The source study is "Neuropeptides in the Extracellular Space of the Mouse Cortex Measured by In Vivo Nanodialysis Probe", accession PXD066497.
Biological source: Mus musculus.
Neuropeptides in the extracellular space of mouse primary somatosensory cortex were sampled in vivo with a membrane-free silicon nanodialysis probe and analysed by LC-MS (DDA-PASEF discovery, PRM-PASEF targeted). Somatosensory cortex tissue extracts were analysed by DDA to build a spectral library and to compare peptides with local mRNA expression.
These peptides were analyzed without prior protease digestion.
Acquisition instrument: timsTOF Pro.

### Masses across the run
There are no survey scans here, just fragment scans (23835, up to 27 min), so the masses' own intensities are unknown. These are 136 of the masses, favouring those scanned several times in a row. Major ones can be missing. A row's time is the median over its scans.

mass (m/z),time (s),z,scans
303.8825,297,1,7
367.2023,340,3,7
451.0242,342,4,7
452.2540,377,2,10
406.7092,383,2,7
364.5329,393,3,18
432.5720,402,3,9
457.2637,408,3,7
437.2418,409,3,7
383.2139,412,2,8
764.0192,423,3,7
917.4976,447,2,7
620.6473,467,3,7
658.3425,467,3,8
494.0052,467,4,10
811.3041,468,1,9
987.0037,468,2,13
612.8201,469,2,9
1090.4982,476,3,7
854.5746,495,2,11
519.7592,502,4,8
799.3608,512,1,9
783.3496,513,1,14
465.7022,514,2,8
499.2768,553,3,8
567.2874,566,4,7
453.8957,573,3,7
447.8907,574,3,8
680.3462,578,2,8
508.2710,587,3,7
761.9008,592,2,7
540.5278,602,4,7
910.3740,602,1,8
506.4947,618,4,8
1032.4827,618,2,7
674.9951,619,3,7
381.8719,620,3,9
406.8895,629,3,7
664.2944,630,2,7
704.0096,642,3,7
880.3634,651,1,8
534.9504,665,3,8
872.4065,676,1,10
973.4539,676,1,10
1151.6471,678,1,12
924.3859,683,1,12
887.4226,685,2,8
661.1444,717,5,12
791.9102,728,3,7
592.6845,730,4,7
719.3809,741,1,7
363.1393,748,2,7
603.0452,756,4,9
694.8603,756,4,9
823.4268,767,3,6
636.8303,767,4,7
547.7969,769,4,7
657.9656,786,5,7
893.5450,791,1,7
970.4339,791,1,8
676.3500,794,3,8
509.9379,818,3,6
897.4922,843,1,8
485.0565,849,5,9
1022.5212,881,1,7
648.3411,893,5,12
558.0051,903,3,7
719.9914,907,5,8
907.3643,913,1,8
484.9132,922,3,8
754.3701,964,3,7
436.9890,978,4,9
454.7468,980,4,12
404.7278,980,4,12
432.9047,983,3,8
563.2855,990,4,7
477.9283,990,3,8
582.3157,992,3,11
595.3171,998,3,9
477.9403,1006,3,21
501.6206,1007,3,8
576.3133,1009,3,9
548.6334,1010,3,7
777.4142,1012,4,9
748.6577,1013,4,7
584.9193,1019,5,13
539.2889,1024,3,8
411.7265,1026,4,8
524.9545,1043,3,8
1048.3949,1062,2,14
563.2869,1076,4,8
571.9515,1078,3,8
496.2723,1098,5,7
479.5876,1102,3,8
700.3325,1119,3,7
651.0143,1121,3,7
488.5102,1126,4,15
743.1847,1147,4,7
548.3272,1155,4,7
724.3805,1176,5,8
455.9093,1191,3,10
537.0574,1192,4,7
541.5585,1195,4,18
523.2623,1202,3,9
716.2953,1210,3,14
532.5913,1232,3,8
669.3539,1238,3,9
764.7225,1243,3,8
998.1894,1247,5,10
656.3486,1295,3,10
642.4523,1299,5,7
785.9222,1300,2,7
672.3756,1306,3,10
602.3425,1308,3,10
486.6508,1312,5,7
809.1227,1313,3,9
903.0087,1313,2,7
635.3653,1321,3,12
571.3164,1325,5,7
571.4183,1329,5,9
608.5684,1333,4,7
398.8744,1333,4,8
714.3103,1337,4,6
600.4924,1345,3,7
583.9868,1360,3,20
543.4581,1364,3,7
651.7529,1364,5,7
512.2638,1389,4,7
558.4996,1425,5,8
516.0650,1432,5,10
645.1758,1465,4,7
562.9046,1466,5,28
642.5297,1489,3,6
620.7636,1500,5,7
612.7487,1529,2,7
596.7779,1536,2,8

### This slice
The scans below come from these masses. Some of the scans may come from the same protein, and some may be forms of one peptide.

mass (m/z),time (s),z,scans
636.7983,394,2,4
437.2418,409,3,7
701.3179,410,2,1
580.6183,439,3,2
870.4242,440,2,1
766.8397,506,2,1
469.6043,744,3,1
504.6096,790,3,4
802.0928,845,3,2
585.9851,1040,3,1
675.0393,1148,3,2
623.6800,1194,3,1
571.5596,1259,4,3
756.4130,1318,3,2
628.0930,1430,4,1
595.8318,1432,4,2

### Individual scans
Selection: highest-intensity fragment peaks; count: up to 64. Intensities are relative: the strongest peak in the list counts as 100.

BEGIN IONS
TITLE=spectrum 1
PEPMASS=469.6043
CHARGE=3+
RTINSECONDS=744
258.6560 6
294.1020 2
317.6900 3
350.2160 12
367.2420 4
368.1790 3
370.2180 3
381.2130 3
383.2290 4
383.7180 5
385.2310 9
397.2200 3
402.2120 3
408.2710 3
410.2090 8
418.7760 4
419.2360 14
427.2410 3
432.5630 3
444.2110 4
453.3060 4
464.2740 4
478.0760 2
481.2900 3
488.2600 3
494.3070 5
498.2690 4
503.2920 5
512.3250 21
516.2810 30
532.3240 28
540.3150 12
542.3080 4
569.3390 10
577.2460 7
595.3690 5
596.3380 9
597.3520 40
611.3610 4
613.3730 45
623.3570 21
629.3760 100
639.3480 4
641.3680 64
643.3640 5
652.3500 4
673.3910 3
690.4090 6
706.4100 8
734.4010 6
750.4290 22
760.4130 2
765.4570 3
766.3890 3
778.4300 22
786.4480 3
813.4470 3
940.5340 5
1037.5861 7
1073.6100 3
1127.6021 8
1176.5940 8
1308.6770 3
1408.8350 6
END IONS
Peak annotations:
m/z 419.2360: y3
m/z 532.3240: y4
m/z 629.3760: y5
m/z 383.7180: y6²⁺
m/z 1037.5861: y9
m/z 597.3520: y10²⁺
m/z 370.2180: b3
m/z 427.2410: b4
m/z 540.3150: b5
m/z 641.3680: b6
m/z 778.4300: b7
m/z 402.2120: y3-NH3
m/z 410.2090: b4-NH3
m/z 623.3570: b6-H2O
m/z 760.4130: b7-H2O
m/z 381.2130: b7-NH3²⁺
m/z 512.3250: a5
m/z 613.3730: a6
m/z 750.4290: a7
m/z 367.2420: internal-PIR
Peptide call: NVRGLTHPIRML (almost certain, 99%)
From: Glutathione S-transferase Mu 1 (Gstm1, P10649)

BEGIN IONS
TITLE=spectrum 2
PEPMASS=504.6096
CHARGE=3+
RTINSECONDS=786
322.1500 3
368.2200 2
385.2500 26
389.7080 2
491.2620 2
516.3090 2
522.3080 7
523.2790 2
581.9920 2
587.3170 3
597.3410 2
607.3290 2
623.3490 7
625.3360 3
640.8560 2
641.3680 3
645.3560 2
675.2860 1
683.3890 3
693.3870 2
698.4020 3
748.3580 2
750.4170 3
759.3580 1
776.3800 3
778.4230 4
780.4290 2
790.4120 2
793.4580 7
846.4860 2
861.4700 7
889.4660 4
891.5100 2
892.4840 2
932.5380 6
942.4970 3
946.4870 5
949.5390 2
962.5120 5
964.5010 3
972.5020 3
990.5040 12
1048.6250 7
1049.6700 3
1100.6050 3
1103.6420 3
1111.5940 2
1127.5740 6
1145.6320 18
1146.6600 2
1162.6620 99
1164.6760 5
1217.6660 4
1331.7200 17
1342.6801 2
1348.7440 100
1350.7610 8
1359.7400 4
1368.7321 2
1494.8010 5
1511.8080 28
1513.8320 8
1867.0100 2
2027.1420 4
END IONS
Peak annotations:
m/z 385.2500: y3
m/z 522.3080: y4
m/z 623.3490: y5
m/z 793.4580: y7
m/z 1048.6250: y9
m/z 1162.6620: y10
m/z 1348.7440: y11
m/z 776.3800: b6
m/z 889.4660: b7
m/z 990.5040: b8
m/z 1127.5740: b9
m/z 368.2200: y3-NH3
m/z 932.5380: y8-NH3
m/z 516.3090: y9-NH3²⁺
m/z 1145.6320: y10-NH3
m/z 1331.7200: y11-NH3
m/z 759.3580: b6-NH3
m/z 972.5020: b8-H2O
m/z 322.1500: a2
m/z 962.5120: a8
m/z 1511.8080: precursor
Peptide call: YWNVRGLTHPIR (almost certain, 99%)
From: Glutathione S-transferase Mu 1 (Gstm1, P10649)

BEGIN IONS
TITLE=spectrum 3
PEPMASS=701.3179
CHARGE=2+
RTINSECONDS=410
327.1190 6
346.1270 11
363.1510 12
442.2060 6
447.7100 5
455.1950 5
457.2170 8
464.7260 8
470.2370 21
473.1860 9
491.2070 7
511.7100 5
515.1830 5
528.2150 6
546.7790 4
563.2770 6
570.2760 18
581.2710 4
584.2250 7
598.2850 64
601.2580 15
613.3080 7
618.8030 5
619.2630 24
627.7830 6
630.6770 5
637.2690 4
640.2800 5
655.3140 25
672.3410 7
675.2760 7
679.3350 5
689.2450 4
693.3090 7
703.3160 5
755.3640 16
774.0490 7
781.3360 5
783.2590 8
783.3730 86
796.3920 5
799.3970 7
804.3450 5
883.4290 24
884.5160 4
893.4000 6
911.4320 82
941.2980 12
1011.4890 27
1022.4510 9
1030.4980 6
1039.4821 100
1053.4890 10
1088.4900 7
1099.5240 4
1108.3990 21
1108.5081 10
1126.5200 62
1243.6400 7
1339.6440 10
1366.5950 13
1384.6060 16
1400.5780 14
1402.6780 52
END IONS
Peak annotations:
m/z 363.1510: y3
m/z 491.2070: y4
m/z 619.2630: y5
m/z 804.3450: y7
m/z 1088.4900: y10
m/z 470.2370: b4
m/z 598.2850: b6
m/z 655.3140: b7
m/z 783.3730: b8
m/z 911.4320: b9
m/z 1039.4821: b10
m/z 1126.5200: b11
m/z 627.7830: b12²⁺
m/z 346.1270: y3-NH3
m/z 601.2580: y5-H2O
m/z 581.2710: b6-NH3
m/z 447.7100: b9-NH3²⁺
m/z 1022.4510: b10-NH3
m/z 1108.5081: b11-H2O
m/z 883.4290: a9
m/z 1011.4890: a10
m/z 442.2060: internal-GQQQ
Peptide call: (ac)-AAERGAGQQQSQE (almost certain, 99%)
From: Protein phosphatase 1 regulatory subunit 7 (Ppp1r7, Q3UM45)

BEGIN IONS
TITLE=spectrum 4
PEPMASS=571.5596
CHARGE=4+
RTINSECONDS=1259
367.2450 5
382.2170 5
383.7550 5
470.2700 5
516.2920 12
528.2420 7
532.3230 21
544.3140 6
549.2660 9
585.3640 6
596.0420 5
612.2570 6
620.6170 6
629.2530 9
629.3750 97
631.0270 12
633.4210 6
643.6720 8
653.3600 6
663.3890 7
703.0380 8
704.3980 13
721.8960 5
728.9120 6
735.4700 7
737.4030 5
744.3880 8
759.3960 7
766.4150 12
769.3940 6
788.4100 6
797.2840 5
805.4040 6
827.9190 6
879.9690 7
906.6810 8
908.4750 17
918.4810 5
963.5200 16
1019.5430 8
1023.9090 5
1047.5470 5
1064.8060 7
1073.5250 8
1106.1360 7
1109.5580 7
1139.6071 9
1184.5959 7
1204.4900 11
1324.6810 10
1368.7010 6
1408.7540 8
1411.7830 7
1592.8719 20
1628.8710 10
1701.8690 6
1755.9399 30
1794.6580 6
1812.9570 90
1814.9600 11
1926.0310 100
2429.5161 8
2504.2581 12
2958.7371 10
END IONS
Peak annotations:
m/z 532.3230: y4
m/z 629.3750: y5
m/z 1592.8719: y13
m/z 1755.9399: y14
m/z 1812.9570: y15
m/z 1926.0310: y16
m/z 963.5200: y16²⁺
m/z 759.3960: b13²⁺
m/z 827.9190: b14²⁺
m/z 367.2450: internal-PIR
Peptide call: PM(ox)ILGYWNVRGLTHPIRML (highly likely, 90%)
From: Glutathione S-transferase Mu 1 (Gstm1, P10649)

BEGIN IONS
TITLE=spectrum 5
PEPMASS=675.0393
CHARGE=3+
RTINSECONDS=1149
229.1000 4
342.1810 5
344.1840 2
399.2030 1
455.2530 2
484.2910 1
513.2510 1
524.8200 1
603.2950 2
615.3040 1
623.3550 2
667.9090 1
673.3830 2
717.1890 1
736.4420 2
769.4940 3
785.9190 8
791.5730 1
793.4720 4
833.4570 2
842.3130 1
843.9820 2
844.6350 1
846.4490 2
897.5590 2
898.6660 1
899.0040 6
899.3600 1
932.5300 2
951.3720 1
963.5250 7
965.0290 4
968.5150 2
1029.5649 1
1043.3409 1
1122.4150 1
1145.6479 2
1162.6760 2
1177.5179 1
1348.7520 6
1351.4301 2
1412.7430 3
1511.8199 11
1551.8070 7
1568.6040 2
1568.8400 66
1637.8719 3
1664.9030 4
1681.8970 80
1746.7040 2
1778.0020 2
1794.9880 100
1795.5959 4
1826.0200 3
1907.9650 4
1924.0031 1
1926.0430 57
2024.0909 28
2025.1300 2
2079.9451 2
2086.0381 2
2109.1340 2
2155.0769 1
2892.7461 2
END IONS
Relative to scan 2, the neutral mass is about 511.29 Da heavier. Recurring here: scan 2's y5, y7, y10 and y11.
Peak annotations:
m/z 623.3550: y5
m/z 736.4420: y6
m/z 793.4720: y7
m/z 524.8200: y9²⁺
m/z 1162.6760: y10
m/z 1348.7520: y11
m/z 1511.8199: y12
m/z 1568.8400: y13
m/z 1681.8970: y14
m/z 1794.9880: y15
m/z 1926.0430: y16
m/z 963.5250: y16²⁺
m/z 229.1000: b2
m/z 342.1810: b3
m/z 932.5300: y8-NH3
m/z 1145.6479: y10-NH3
m/z 1551.8070: y13-NH3
m/z 1664.9030: y14-NH3
m/z 1778.0020: y15-NH3
Peptide call: PMILGYWNVRGLTHPIR (almost certain, 99%)
From: Glutathione S-transferase Mu 1 (Gstm1, P10649)

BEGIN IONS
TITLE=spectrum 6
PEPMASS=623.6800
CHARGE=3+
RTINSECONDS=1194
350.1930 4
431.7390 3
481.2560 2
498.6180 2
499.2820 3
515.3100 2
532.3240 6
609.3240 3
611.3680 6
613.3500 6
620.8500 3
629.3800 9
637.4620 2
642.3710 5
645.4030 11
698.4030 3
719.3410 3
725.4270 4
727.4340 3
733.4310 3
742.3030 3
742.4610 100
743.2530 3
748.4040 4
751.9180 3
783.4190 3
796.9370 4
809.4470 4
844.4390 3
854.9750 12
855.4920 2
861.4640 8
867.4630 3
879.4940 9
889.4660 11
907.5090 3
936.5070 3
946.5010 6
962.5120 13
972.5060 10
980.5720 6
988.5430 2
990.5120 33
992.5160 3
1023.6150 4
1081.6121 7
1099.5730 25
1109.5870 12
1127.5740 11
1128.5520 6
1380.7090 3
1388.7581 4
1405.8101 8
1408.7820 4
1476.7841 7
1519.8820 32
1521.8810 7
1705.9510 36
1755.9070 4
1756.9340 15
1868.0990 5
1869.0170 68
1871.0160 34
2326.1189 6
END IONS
Relative to scan 2, this peptide measures about 357.21 Da heavier. Recurring here: scan 2's b7, b8 and b9. Shifted by that mass: scan 2's y3 to 742.4610 (y6 here), y5 to 980.5720 (y8 here), y10 to 1519.8820 (y13 here), y11 to 1705.9510 (y14 here).
Peak annotations:
m/z 532.3240: y4
m/z 645.4030: y5
m/z 742.4610: y6
m/z 980.5720: y8
m/z 1519.8820: y13
m/z 1705.9510: y14
m/z 889.4660: b7
m/z 990.5120: b8
m/z 1127.5740: b9
m/z 725.4270: y6-NH3
m/z 972.5060: b8-H2O
m/z 1476.7841: b12-NH3
m/z 861.4640: a7
m/z 962.5120: a8
m/z 1099.5730: a9
m/z 1869.0170: precursor
m/z 611.3680: internal-PIRML
Peptide call: YWNVRGLTHPIRMLL (almost certain, 99%)
From: Glutathione S-transferase Mu 1 (Gstm1, P10649)

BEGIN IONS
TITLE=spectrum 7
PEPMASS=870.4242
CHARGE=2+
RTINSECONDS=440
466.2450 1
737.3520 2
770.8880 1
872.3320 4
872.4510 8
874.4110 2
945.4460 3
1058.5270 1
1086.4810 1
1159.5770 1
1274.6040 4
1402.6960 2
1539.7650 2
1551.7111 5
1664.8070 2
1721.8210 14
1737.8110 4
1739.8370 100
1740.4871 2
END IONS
Peak annotations:
m/z 737.3520: y6
m/z 874.4110: y7
m/z 945.4460: y8
m/z 1058.5270: y9
m/z 1274.6040: y11
m/z 1402.6960: y12
m/z 1539.7650: y13
m/z 466.2450: b4
m/z 1159.5770: b10
m/z 1551.7111: b13
m/z 1664.8070: b14
m/z 1739.8370: precursor
Peptide call: EAHKSEIAHRYNDLG (almost certain, 99%)
From: Albumin (Alb, P07724)

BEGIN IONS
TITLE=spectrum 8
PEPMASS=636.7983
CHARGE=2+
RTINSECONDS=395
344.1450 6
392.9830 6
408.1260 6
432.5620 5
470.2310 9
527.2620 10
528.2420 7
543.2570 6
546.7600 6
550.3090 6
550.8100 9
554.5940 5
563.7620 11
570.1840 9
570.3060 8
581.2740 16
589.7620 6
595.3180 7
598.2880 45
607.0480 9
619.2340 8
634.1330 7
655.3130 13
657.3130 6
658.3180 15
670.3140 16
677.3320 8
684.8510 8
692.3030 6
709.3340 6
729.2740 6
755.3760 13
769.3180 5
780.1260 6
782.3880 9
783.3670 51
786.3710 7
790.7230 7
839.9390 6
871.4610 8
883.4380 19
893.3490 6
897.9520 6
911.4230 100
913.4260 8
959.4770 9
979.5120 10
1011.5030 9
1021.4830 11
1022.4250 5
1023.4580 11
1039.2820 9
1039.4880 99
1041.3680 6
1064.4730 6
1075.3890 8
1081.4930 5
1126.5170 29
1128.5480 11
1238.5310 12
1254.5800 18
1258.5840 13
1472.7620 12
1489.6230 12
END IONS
Relative to scan 3, the neutral mass is about 129.04 Da lighter. The peaks in common include that scan's b4, b6, b7, b8, b9, b10 and b11.
Peak annotations:
m/z 959.4770: y9
m/z 470.2310: b4
m/z 527.2620: b5
m/z 598.2880: b6
m/z 655.3130: b7
m/z 783.3670: b8
m/z 911.4230: b9
m/z 1039.4880: b10
m/z 1126.5170: b11
m/z 563.7620: b11²⁺
m/z 581.2740: b6-NH3
m/z 1021.4830: b10-H2O
m/z 755.3760: a8
m/z 883.4380: a9
Peptide call: (ac)-AAERGAGQQQSQ (almost certain, 99%)
From: Protein phosphatase 1 regulatory subunit 7 (Ppp1r7, Q3UM45)

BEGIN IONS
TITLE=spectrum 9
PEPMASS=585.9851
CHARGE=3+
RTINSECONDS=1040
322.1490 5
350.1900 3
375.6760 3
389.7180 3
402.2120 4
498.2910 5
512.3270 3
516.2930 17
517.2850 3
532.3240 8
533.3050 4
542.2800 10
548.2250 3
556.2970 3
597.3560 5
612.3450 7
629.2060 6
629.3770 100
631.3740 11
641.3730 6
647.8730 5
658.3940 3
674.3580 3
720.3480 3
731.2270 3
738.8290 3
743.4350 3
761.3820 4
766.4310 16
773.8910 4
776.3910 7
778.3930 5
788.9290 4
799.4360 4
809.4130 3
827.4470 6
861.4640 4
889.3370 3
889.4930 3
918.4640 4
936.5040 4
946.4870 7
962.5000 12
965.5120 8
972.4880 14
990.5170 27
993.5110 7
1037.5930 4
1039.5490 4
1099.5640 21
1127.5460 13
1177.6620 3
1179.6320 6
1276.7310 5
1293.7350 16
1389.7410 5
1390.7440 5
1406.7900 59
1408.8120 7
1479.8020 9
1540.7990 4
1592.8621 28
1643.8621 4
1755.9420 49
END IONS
Compared with scan 6, this peptide measures about 113.08 Da lighter. The peaks in common include scan 6's b8. Shifted by that mass: that scan's b7 to 776.3910 (b6 here), y5 to 532.3240 (y4 here), y6 to 629.3770 (y5 here), y13 to 1406.7900 (y12 here), y14 to 1592.8621 (y13 here).
Peak annotations:
m/z 532.3240: y4
m/z 629.3770: y5
m/z 766.4310: y6
m/z 1037.5930: y9
m/z 597.3560: y10²⁺
m/z 1406.7900: y12
m/z 1592.8621: y13
m/z 776.3910: b6
m/z 990.5170: b8
m/z 1127.5460: b9
m/z 402.2120: y3-NH3
m/z 612.3450: y5-NH3
m/z 972.4880: b8-H2O
m/z 322.1490: a2
m/z 1755.9420: precursor
m/z 556.2970: internal-WNVR
Peptide call: YWNVRGLTHPIRML (almost certain, 99%)
From: Glutathione S-transferase Mu 1 (Gstm1, P10649)

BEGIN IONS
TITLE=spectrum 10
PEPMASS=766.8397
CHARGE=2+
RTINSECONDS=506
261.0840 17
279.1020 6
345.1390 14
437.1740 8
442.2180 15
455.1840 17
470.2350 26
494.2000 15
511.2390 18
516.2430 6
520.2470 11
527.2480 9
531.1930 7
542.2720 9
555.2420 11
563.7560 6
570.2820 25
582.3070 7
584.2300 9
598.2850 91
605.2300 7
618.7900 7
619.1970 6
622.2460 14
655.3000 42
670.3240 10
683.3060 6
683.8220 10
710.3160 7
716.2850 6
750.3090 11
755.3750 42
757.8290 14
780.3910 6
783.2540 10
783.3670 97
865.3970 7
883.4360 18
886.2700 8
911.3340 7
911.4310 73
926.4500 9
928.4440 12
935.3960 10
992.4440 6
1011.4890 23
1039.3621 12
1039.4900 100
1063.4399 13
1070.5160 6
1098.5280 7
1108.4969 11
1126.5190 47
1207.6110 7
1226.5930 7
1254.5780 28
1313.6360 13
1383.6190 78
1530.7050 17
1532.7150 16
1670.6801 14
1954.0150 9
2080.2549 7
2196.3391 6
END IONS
Compared with scan 3, this peptide measures about 131.04 Da heavier. The peaks in common include scan 3's b4, b6, b8, b9, b10 and b11. Shifted by that mass: scan 3's y3 to 494.2000 (y4 here), y4 to 622.2460 (y5 here), y5 to 750.3090 (y6 here), y7 to 935.3960 (y8 here).
Peak annotations:
m/z 279.1020: y2
m/z 494.2000: y4
m/z 622.2460: y5
m/z 750.3090: y6
m/z 935.3960: y8
m/z 1063.4399: y10
m/z 710.3160: y13²⁺
m/z 470.2350: b4
m/z 527.2480: b5
m/z 598.2850: b6
m/z 783.3670: b8
m/z 911.4310: b9
m/z 1039.4900: b10
m/z 520.2470: b10²⁺
m/z 1126.5190: b11
m/z 563.7560: b11²⁺
m/z 1254.5780: b12
m/z 1383.6190: b13
m/z 605.2300: y5-NH3
m/z 511.2390: b10-H2O²⁺
m/z 1108.4969: b11-H2O
m/z 555.2420: b11-NH3²⁺
m/z 618.7900: b12-H2O²⁺
m/z 683.3060: b13-H2O²⁺
m/z 755.3750: a8
m/z 883.4360: a9
m/z 1011.4890: a10
m/z 1098.5280: a11
m/z 757.8290: precursor-H2O²⁺
m/z 345.1390: internal-SQE
Peptide call: (ac)-AAERGAGQQQSQEM (almost certain, 99%)
From: Protein phosphatase 1 regulatory subunit 7 (Ppp1r7, Q3UM45)

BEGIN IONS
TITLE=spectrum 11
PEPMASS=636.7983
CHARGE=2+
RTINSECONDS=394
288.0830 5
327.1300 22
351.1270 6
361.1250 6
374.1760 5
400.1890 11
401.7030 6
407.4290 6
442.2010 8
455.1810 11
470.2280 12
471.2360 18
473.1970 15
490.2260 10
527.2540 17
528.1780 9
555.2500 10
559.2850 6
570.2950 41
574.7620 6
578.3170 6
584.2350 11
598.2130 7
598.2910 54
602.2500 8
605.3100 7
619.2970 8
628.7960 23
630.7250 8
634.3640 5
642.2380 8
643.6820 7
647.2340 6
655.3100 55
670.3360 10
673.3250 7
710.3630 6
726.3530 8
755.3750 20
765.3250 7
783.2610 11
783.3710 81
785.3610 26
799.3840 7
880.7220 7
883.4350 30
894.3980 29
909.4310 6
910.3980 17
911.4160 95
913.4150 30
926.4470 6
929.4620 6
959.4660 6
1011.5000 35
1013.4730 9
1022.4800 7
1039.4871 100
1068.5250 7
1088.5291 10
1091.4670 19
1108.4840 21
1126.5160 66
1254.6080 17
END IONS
The same precursor as scan 8 and at about the same time. Shared peaks include scan 8's b5, b6, b7, b8, b9, b10, b11 and y9.
Peak annotations:
m/z 490.2260: y4
m/z 959.4660: y9
m/z 470.2280: b4
m/z 527.2540: b5
m/z 598.2910: b6
m/z 655.3100: b7
m/z 783.3710: b8
m/z 911.4160: b9
m/z 1039.4871: b10
m/z 1126.5160: b11
m/z 473.1970: y4-NH3
m/z 785.3610: y8-H2O
m/z 471.2360: y9-H2O²⁺
m/z 894.3980: b9-NH3
m/z 1022.4800: b10-NH3
m/z 555.2500: b11-NH3²⁺
m/z 570.2950: a6
m/z 755.3750: a8
m/z 883.4350: a9
m/z 442.2010: internal-GQQQ
Peptide call: (ac)-AAERGAGQQQSQ (almost certain, 99%)
From: Protein phosphatase 1 regulatory subunit 7 (Ppp1r7, Q3UM45)

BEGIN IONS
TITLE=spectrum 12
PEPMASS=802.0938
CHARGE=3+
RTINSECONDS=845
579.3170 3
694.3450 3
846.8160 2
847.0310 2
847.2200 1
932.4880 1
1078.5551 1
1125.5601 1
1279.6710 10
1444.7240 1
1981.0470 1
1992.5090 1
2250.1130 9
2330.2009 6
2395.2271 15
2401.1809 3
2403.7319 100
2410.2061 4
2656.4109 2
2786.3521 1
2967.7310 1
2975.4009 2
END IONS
Peak annotations: nothing assigned
Peptide call: no peptide assigned

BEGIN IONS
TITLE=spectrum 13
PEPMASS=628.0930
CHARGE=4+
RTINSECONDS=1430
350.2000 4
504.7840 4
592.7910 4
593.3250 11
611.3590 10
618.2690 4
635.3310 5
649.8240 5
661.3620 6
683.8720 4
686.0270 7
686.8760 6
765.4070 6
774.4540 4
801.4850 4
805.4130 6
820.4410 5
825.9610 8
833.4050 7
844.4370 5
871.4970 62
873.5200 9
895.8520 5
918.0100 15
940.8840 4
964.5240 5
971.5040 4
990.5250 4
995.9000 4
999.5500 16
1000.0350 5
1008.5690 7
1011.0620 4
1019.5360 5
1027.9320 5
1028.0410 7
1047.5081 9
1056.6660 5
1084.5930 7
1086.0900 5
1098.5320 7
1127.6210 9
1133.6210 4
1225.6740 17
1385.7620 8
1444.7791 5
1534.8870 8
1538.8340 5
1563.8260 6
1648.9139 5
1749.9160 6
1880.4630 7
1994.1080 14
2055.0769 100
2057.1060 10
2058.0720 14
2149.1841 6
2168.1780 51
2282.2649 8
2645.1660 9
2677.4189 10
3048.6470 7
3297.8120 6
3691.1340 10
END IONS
Relative to scan 5, this peptide measures about 486.25 Da heavier. Moved by the same mass: that scan's y10 to 1648.9139 (y14 here), y13 to 2055.0769 (y17 here), y14 to 2168.1780 (y18 here).
Peak annotations:
m/z 661.3620: y5
m/z 774.4540: y6
m/z 871.4970: y7
m/z 1008.5690: y8
m/z 504.7840: y8²⁺
m/z 1534.8870: y13
m/z 1648.9139: y14
m/z 918.0100: y15²⁺
m/z 999.5500: y16²⁺
m/z 2055.0769: y17
m/z 1028.0410: y17²⁺
m/z 2168.1780: y18
m/z 1084.5930: y18²⁺
m/z 990.5250: y16-H2O²⁺
m/z 1019.5360: y17-NH3²⁺
m/z 635.3310: b11-H2O²⁺
Peptide call: PMILGYWNVRGLTHPIRMLLE (almost certain, 98%)
From: Glutathione S-transferase Mu 1 (Gstm1, P10649)

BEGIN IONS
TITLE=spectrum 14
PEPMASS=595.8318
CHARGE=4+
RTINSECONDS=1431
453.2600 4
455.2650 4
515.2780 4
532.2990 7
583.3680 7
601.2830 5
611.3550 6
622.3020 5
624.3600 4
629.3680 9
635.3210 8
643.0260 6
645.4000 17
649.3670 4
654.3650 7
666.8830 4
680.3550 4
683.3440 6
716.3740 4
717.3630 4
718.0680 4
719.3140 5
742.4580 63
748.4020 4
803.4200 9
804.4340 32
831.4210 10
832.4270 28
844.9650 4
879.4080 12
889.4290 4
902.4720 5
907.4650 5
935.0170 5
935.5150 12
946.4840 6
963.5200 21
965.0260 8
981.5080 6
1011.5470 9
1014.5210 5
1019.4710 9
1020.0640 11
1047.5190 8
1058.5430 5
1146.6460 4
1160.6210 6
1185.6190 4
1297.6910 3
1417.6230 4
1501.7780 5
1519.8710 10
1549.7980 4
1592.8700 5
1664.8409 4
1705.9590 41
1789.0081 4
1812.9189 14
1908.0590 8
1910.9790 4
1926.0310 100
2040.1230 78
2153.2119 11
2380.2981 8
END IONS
Compared with scan 13, this peptide measures about 129.04 Da lighter. Moved by the same mass, divided by the ion's charge: that scan's y6 to 645.4000 (y5 here), y7 to 742.4580 (y6 here), y14 to 1519.8710 (y13 here), y16²⁺ to 935.0170 (y15²⁺ here), y17 to 1926.0310 (y16 here).
Peak annotations:
m/z 645.4000: y5
m/z 742.4580: y6
m/z 1519.8710: y13
m/z 1705.9590: y14
m/z 935.0170: y15²⁺
m/z 1926.0310: y16
m/z 963.5200: y16²⁺
m/z 1020.0640: y17²⁺
m/z 718.0680: y18³⁺
m/z 455.2650: b4
m/z 1501.7780: b13
m/z 844.9650: y14-NH3²⁺
m/z 1011.5470: y17-NH3²⁺
m/z 635.3210: b11-H2O²⁺
m/z 2380.2981: precursor
Peptide call: PMILGYWNVRGLTHPIRMLL (highly likely, 90%)
From: Glutathione S-transferase Mu 1 (Gstm1, P10649)

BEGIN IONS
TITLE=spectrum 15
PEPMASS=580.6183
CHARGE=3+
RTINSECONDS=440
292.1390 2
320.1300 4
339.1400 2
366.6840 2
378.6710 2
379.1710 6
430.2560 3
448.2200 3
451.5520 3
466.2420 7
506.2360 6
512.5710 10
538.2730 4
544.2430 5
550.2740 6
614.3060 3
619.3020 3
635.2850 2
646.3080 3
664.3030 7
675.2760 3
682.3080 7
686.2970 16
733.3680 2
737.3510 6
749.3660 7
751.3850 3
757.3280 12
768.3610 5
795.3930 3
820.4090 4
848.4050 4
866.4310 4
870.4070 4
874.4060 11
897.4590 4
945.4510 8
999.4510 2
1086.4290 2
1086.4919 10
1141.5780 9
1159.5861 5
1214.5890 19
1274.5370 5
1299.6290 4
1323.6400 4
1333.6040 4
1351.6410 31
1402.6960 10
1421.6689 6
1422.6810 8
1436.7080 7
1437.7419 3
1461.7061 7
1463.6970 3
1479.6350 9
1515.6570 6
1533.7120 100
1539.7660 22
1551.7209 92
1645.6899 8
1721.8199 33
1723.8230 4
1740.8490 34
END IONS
Same neutral mass as scan 7, in a different charge state and at about the same time. The peaks in common include scan 7's b4, b10, b13, y6, y7, y8, y12 and y13.
Peak annotations:
m/z 737.3510: y6
m/z 874.4060: y7
m/z 945.4510: y8
m/z 1402.6960: y12
m/z 1539.7660: y13
m/z 466.2420: b4
m/z 682.3080: b6
m/z 795.3930: b7
m/z 866.4310: b8
m/z 1159.5861: b10
m/z 1436.7080: b12
m/z 1551.7209: b13
m/z 320.1300: b3-H2O
m/z 448.2200: b4-H2O
m/z 664.3030: b6-H2O
m/z 848.4050: b8-H2O
m/z 1141.5780: b10-H2O
m/z 1533.7120: b13-H2O
Peptide call: EAHKSEIAHRYNDLG (almost certain, 99%)
From: Albumin (Alb, P07724)

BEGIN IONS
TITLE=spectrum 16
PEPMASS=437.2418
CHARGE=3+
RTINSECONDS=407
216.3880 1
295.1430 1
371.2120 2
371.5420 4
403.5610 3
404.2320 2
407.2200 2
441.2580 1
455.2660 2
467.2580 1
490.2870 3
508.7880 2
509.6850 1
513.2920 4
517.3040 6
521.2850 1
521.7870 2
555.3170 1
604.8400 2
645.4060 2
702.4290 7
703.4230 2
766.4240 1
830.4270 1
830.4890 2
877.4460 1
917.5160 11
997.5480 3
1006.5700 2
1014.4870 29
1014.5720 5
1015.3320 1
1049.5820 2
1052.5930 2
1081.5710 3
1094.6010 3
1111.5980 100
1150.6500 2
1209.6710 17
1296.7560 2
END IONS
Peak annotations: nothing assigned
Peptide call: no reliable match

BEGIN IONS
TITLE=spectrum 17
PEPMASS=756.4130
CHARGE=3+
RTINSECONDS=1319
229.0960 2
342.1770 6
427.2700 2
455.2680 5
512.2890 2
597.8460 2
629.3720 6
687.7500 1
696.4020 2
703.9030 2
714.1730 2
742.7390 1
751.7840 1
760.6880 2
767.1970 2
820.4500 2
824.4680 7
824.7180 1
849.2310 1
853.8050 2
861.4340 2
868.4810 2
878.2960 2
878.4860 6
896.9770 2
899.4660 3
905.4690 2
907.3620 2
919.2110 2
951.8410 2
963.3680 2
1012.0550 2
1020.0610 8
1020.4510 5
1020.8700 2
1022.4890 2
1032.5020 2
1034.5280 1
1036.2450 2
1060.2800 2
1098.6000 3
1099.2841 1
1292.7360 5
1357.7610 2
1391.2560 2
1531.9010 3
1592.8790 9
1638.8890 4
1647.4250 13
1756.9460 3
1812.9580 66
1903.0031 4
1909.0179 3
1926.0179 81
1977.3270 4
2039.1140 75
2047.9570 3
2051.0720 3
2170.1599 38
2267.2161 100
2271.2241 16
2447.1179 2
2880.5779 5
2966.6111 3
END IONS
Against scan 4, this peptide measures about 15.99 Da lighter. The peaks in common include that scan's y5, y13, y15 and y16.
Peak annotations:
m/z 629.3720: y5
m/z 1292.7360: y11
m/z 703.9030: y12²⁺
m/z 1592.8790: y13
m/z 878.4860: y14²⁺
m/z 1812.9580: y15
m/z 1926.0179: y16
m/z 2039.1140: y17
m/z 1020.0610: y17²⁺
m/z 2170.1599: y18
m/z 229.0960: b2
m/z 342.1770: b3
m/z 455.2680: b4
m/z 512.2890: b5
m/z 861.4340: b7
m/z 1638.8890: b14
m/z 1909.0179: y16-NH3
m/z 427.2700: a4
m/z 2267.2161: precursor
Peptide call: PMILGYWNVRGLTHPIRML (highly likely, 90%)
From: Glutathione S-transferase Mu 1 (Gstm1, P10649)

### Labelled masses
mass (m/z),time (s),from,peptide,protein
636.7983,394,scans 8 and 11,(ac)-AAERGAGQQQSQ,Ppp1r7
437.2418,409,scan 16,unlabelled,-
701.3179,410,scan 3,(ac)-AAERGAGQQQSQE,Ppp1r7
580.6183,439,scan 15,EAHKSEIAHRYNDLG,Alb
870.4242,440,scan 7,EAHKSEIAHRYNDLG,Alb
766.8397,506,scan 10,(ac)-AAERGAGQQQSQEM,Ppp1r7
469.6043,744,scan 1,NVRGLTHPIRML,Gstm1
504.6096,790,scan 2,YWNVRGLTHPIR,Gstm1
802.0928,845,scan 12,unlabelled,-
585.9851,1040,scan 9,YWNVRGLTHPIRML,Gstm1
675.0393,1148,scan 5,PMILGYWNVRGLTHPIR,Gstm1
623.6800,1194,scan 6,YWNVRGLTHPIRMLL,Gstm1
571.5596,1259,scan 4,PM(ox)ILGYWNVRGLTHPIRML,Gstm1
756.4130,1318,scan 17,PMILGYWNVRGLTHPIRML,Gstm1
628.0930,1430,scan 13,PMILGYWNVRGLTHPIRMLLE,Gstm1
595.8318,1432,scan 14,PMILGYWNVRGLTHPIRMLL,Gstm1

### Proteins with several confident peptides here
- Scans 1, 2, 4, 5, 6, 9, 13, 14 and 17: 8 peptides of Glutathione S-transferase Mu 1 (Gstm1, P10649). These scans cover residues 2-22 of its 218 residues.
- Scans 3, 8, 10 and 11: 3 peptides of Protein phosphatase 1 regulatory subunit 7 (Ppp1r7, Q3UM45). These scans cover residues 2-15 of its 361 residues.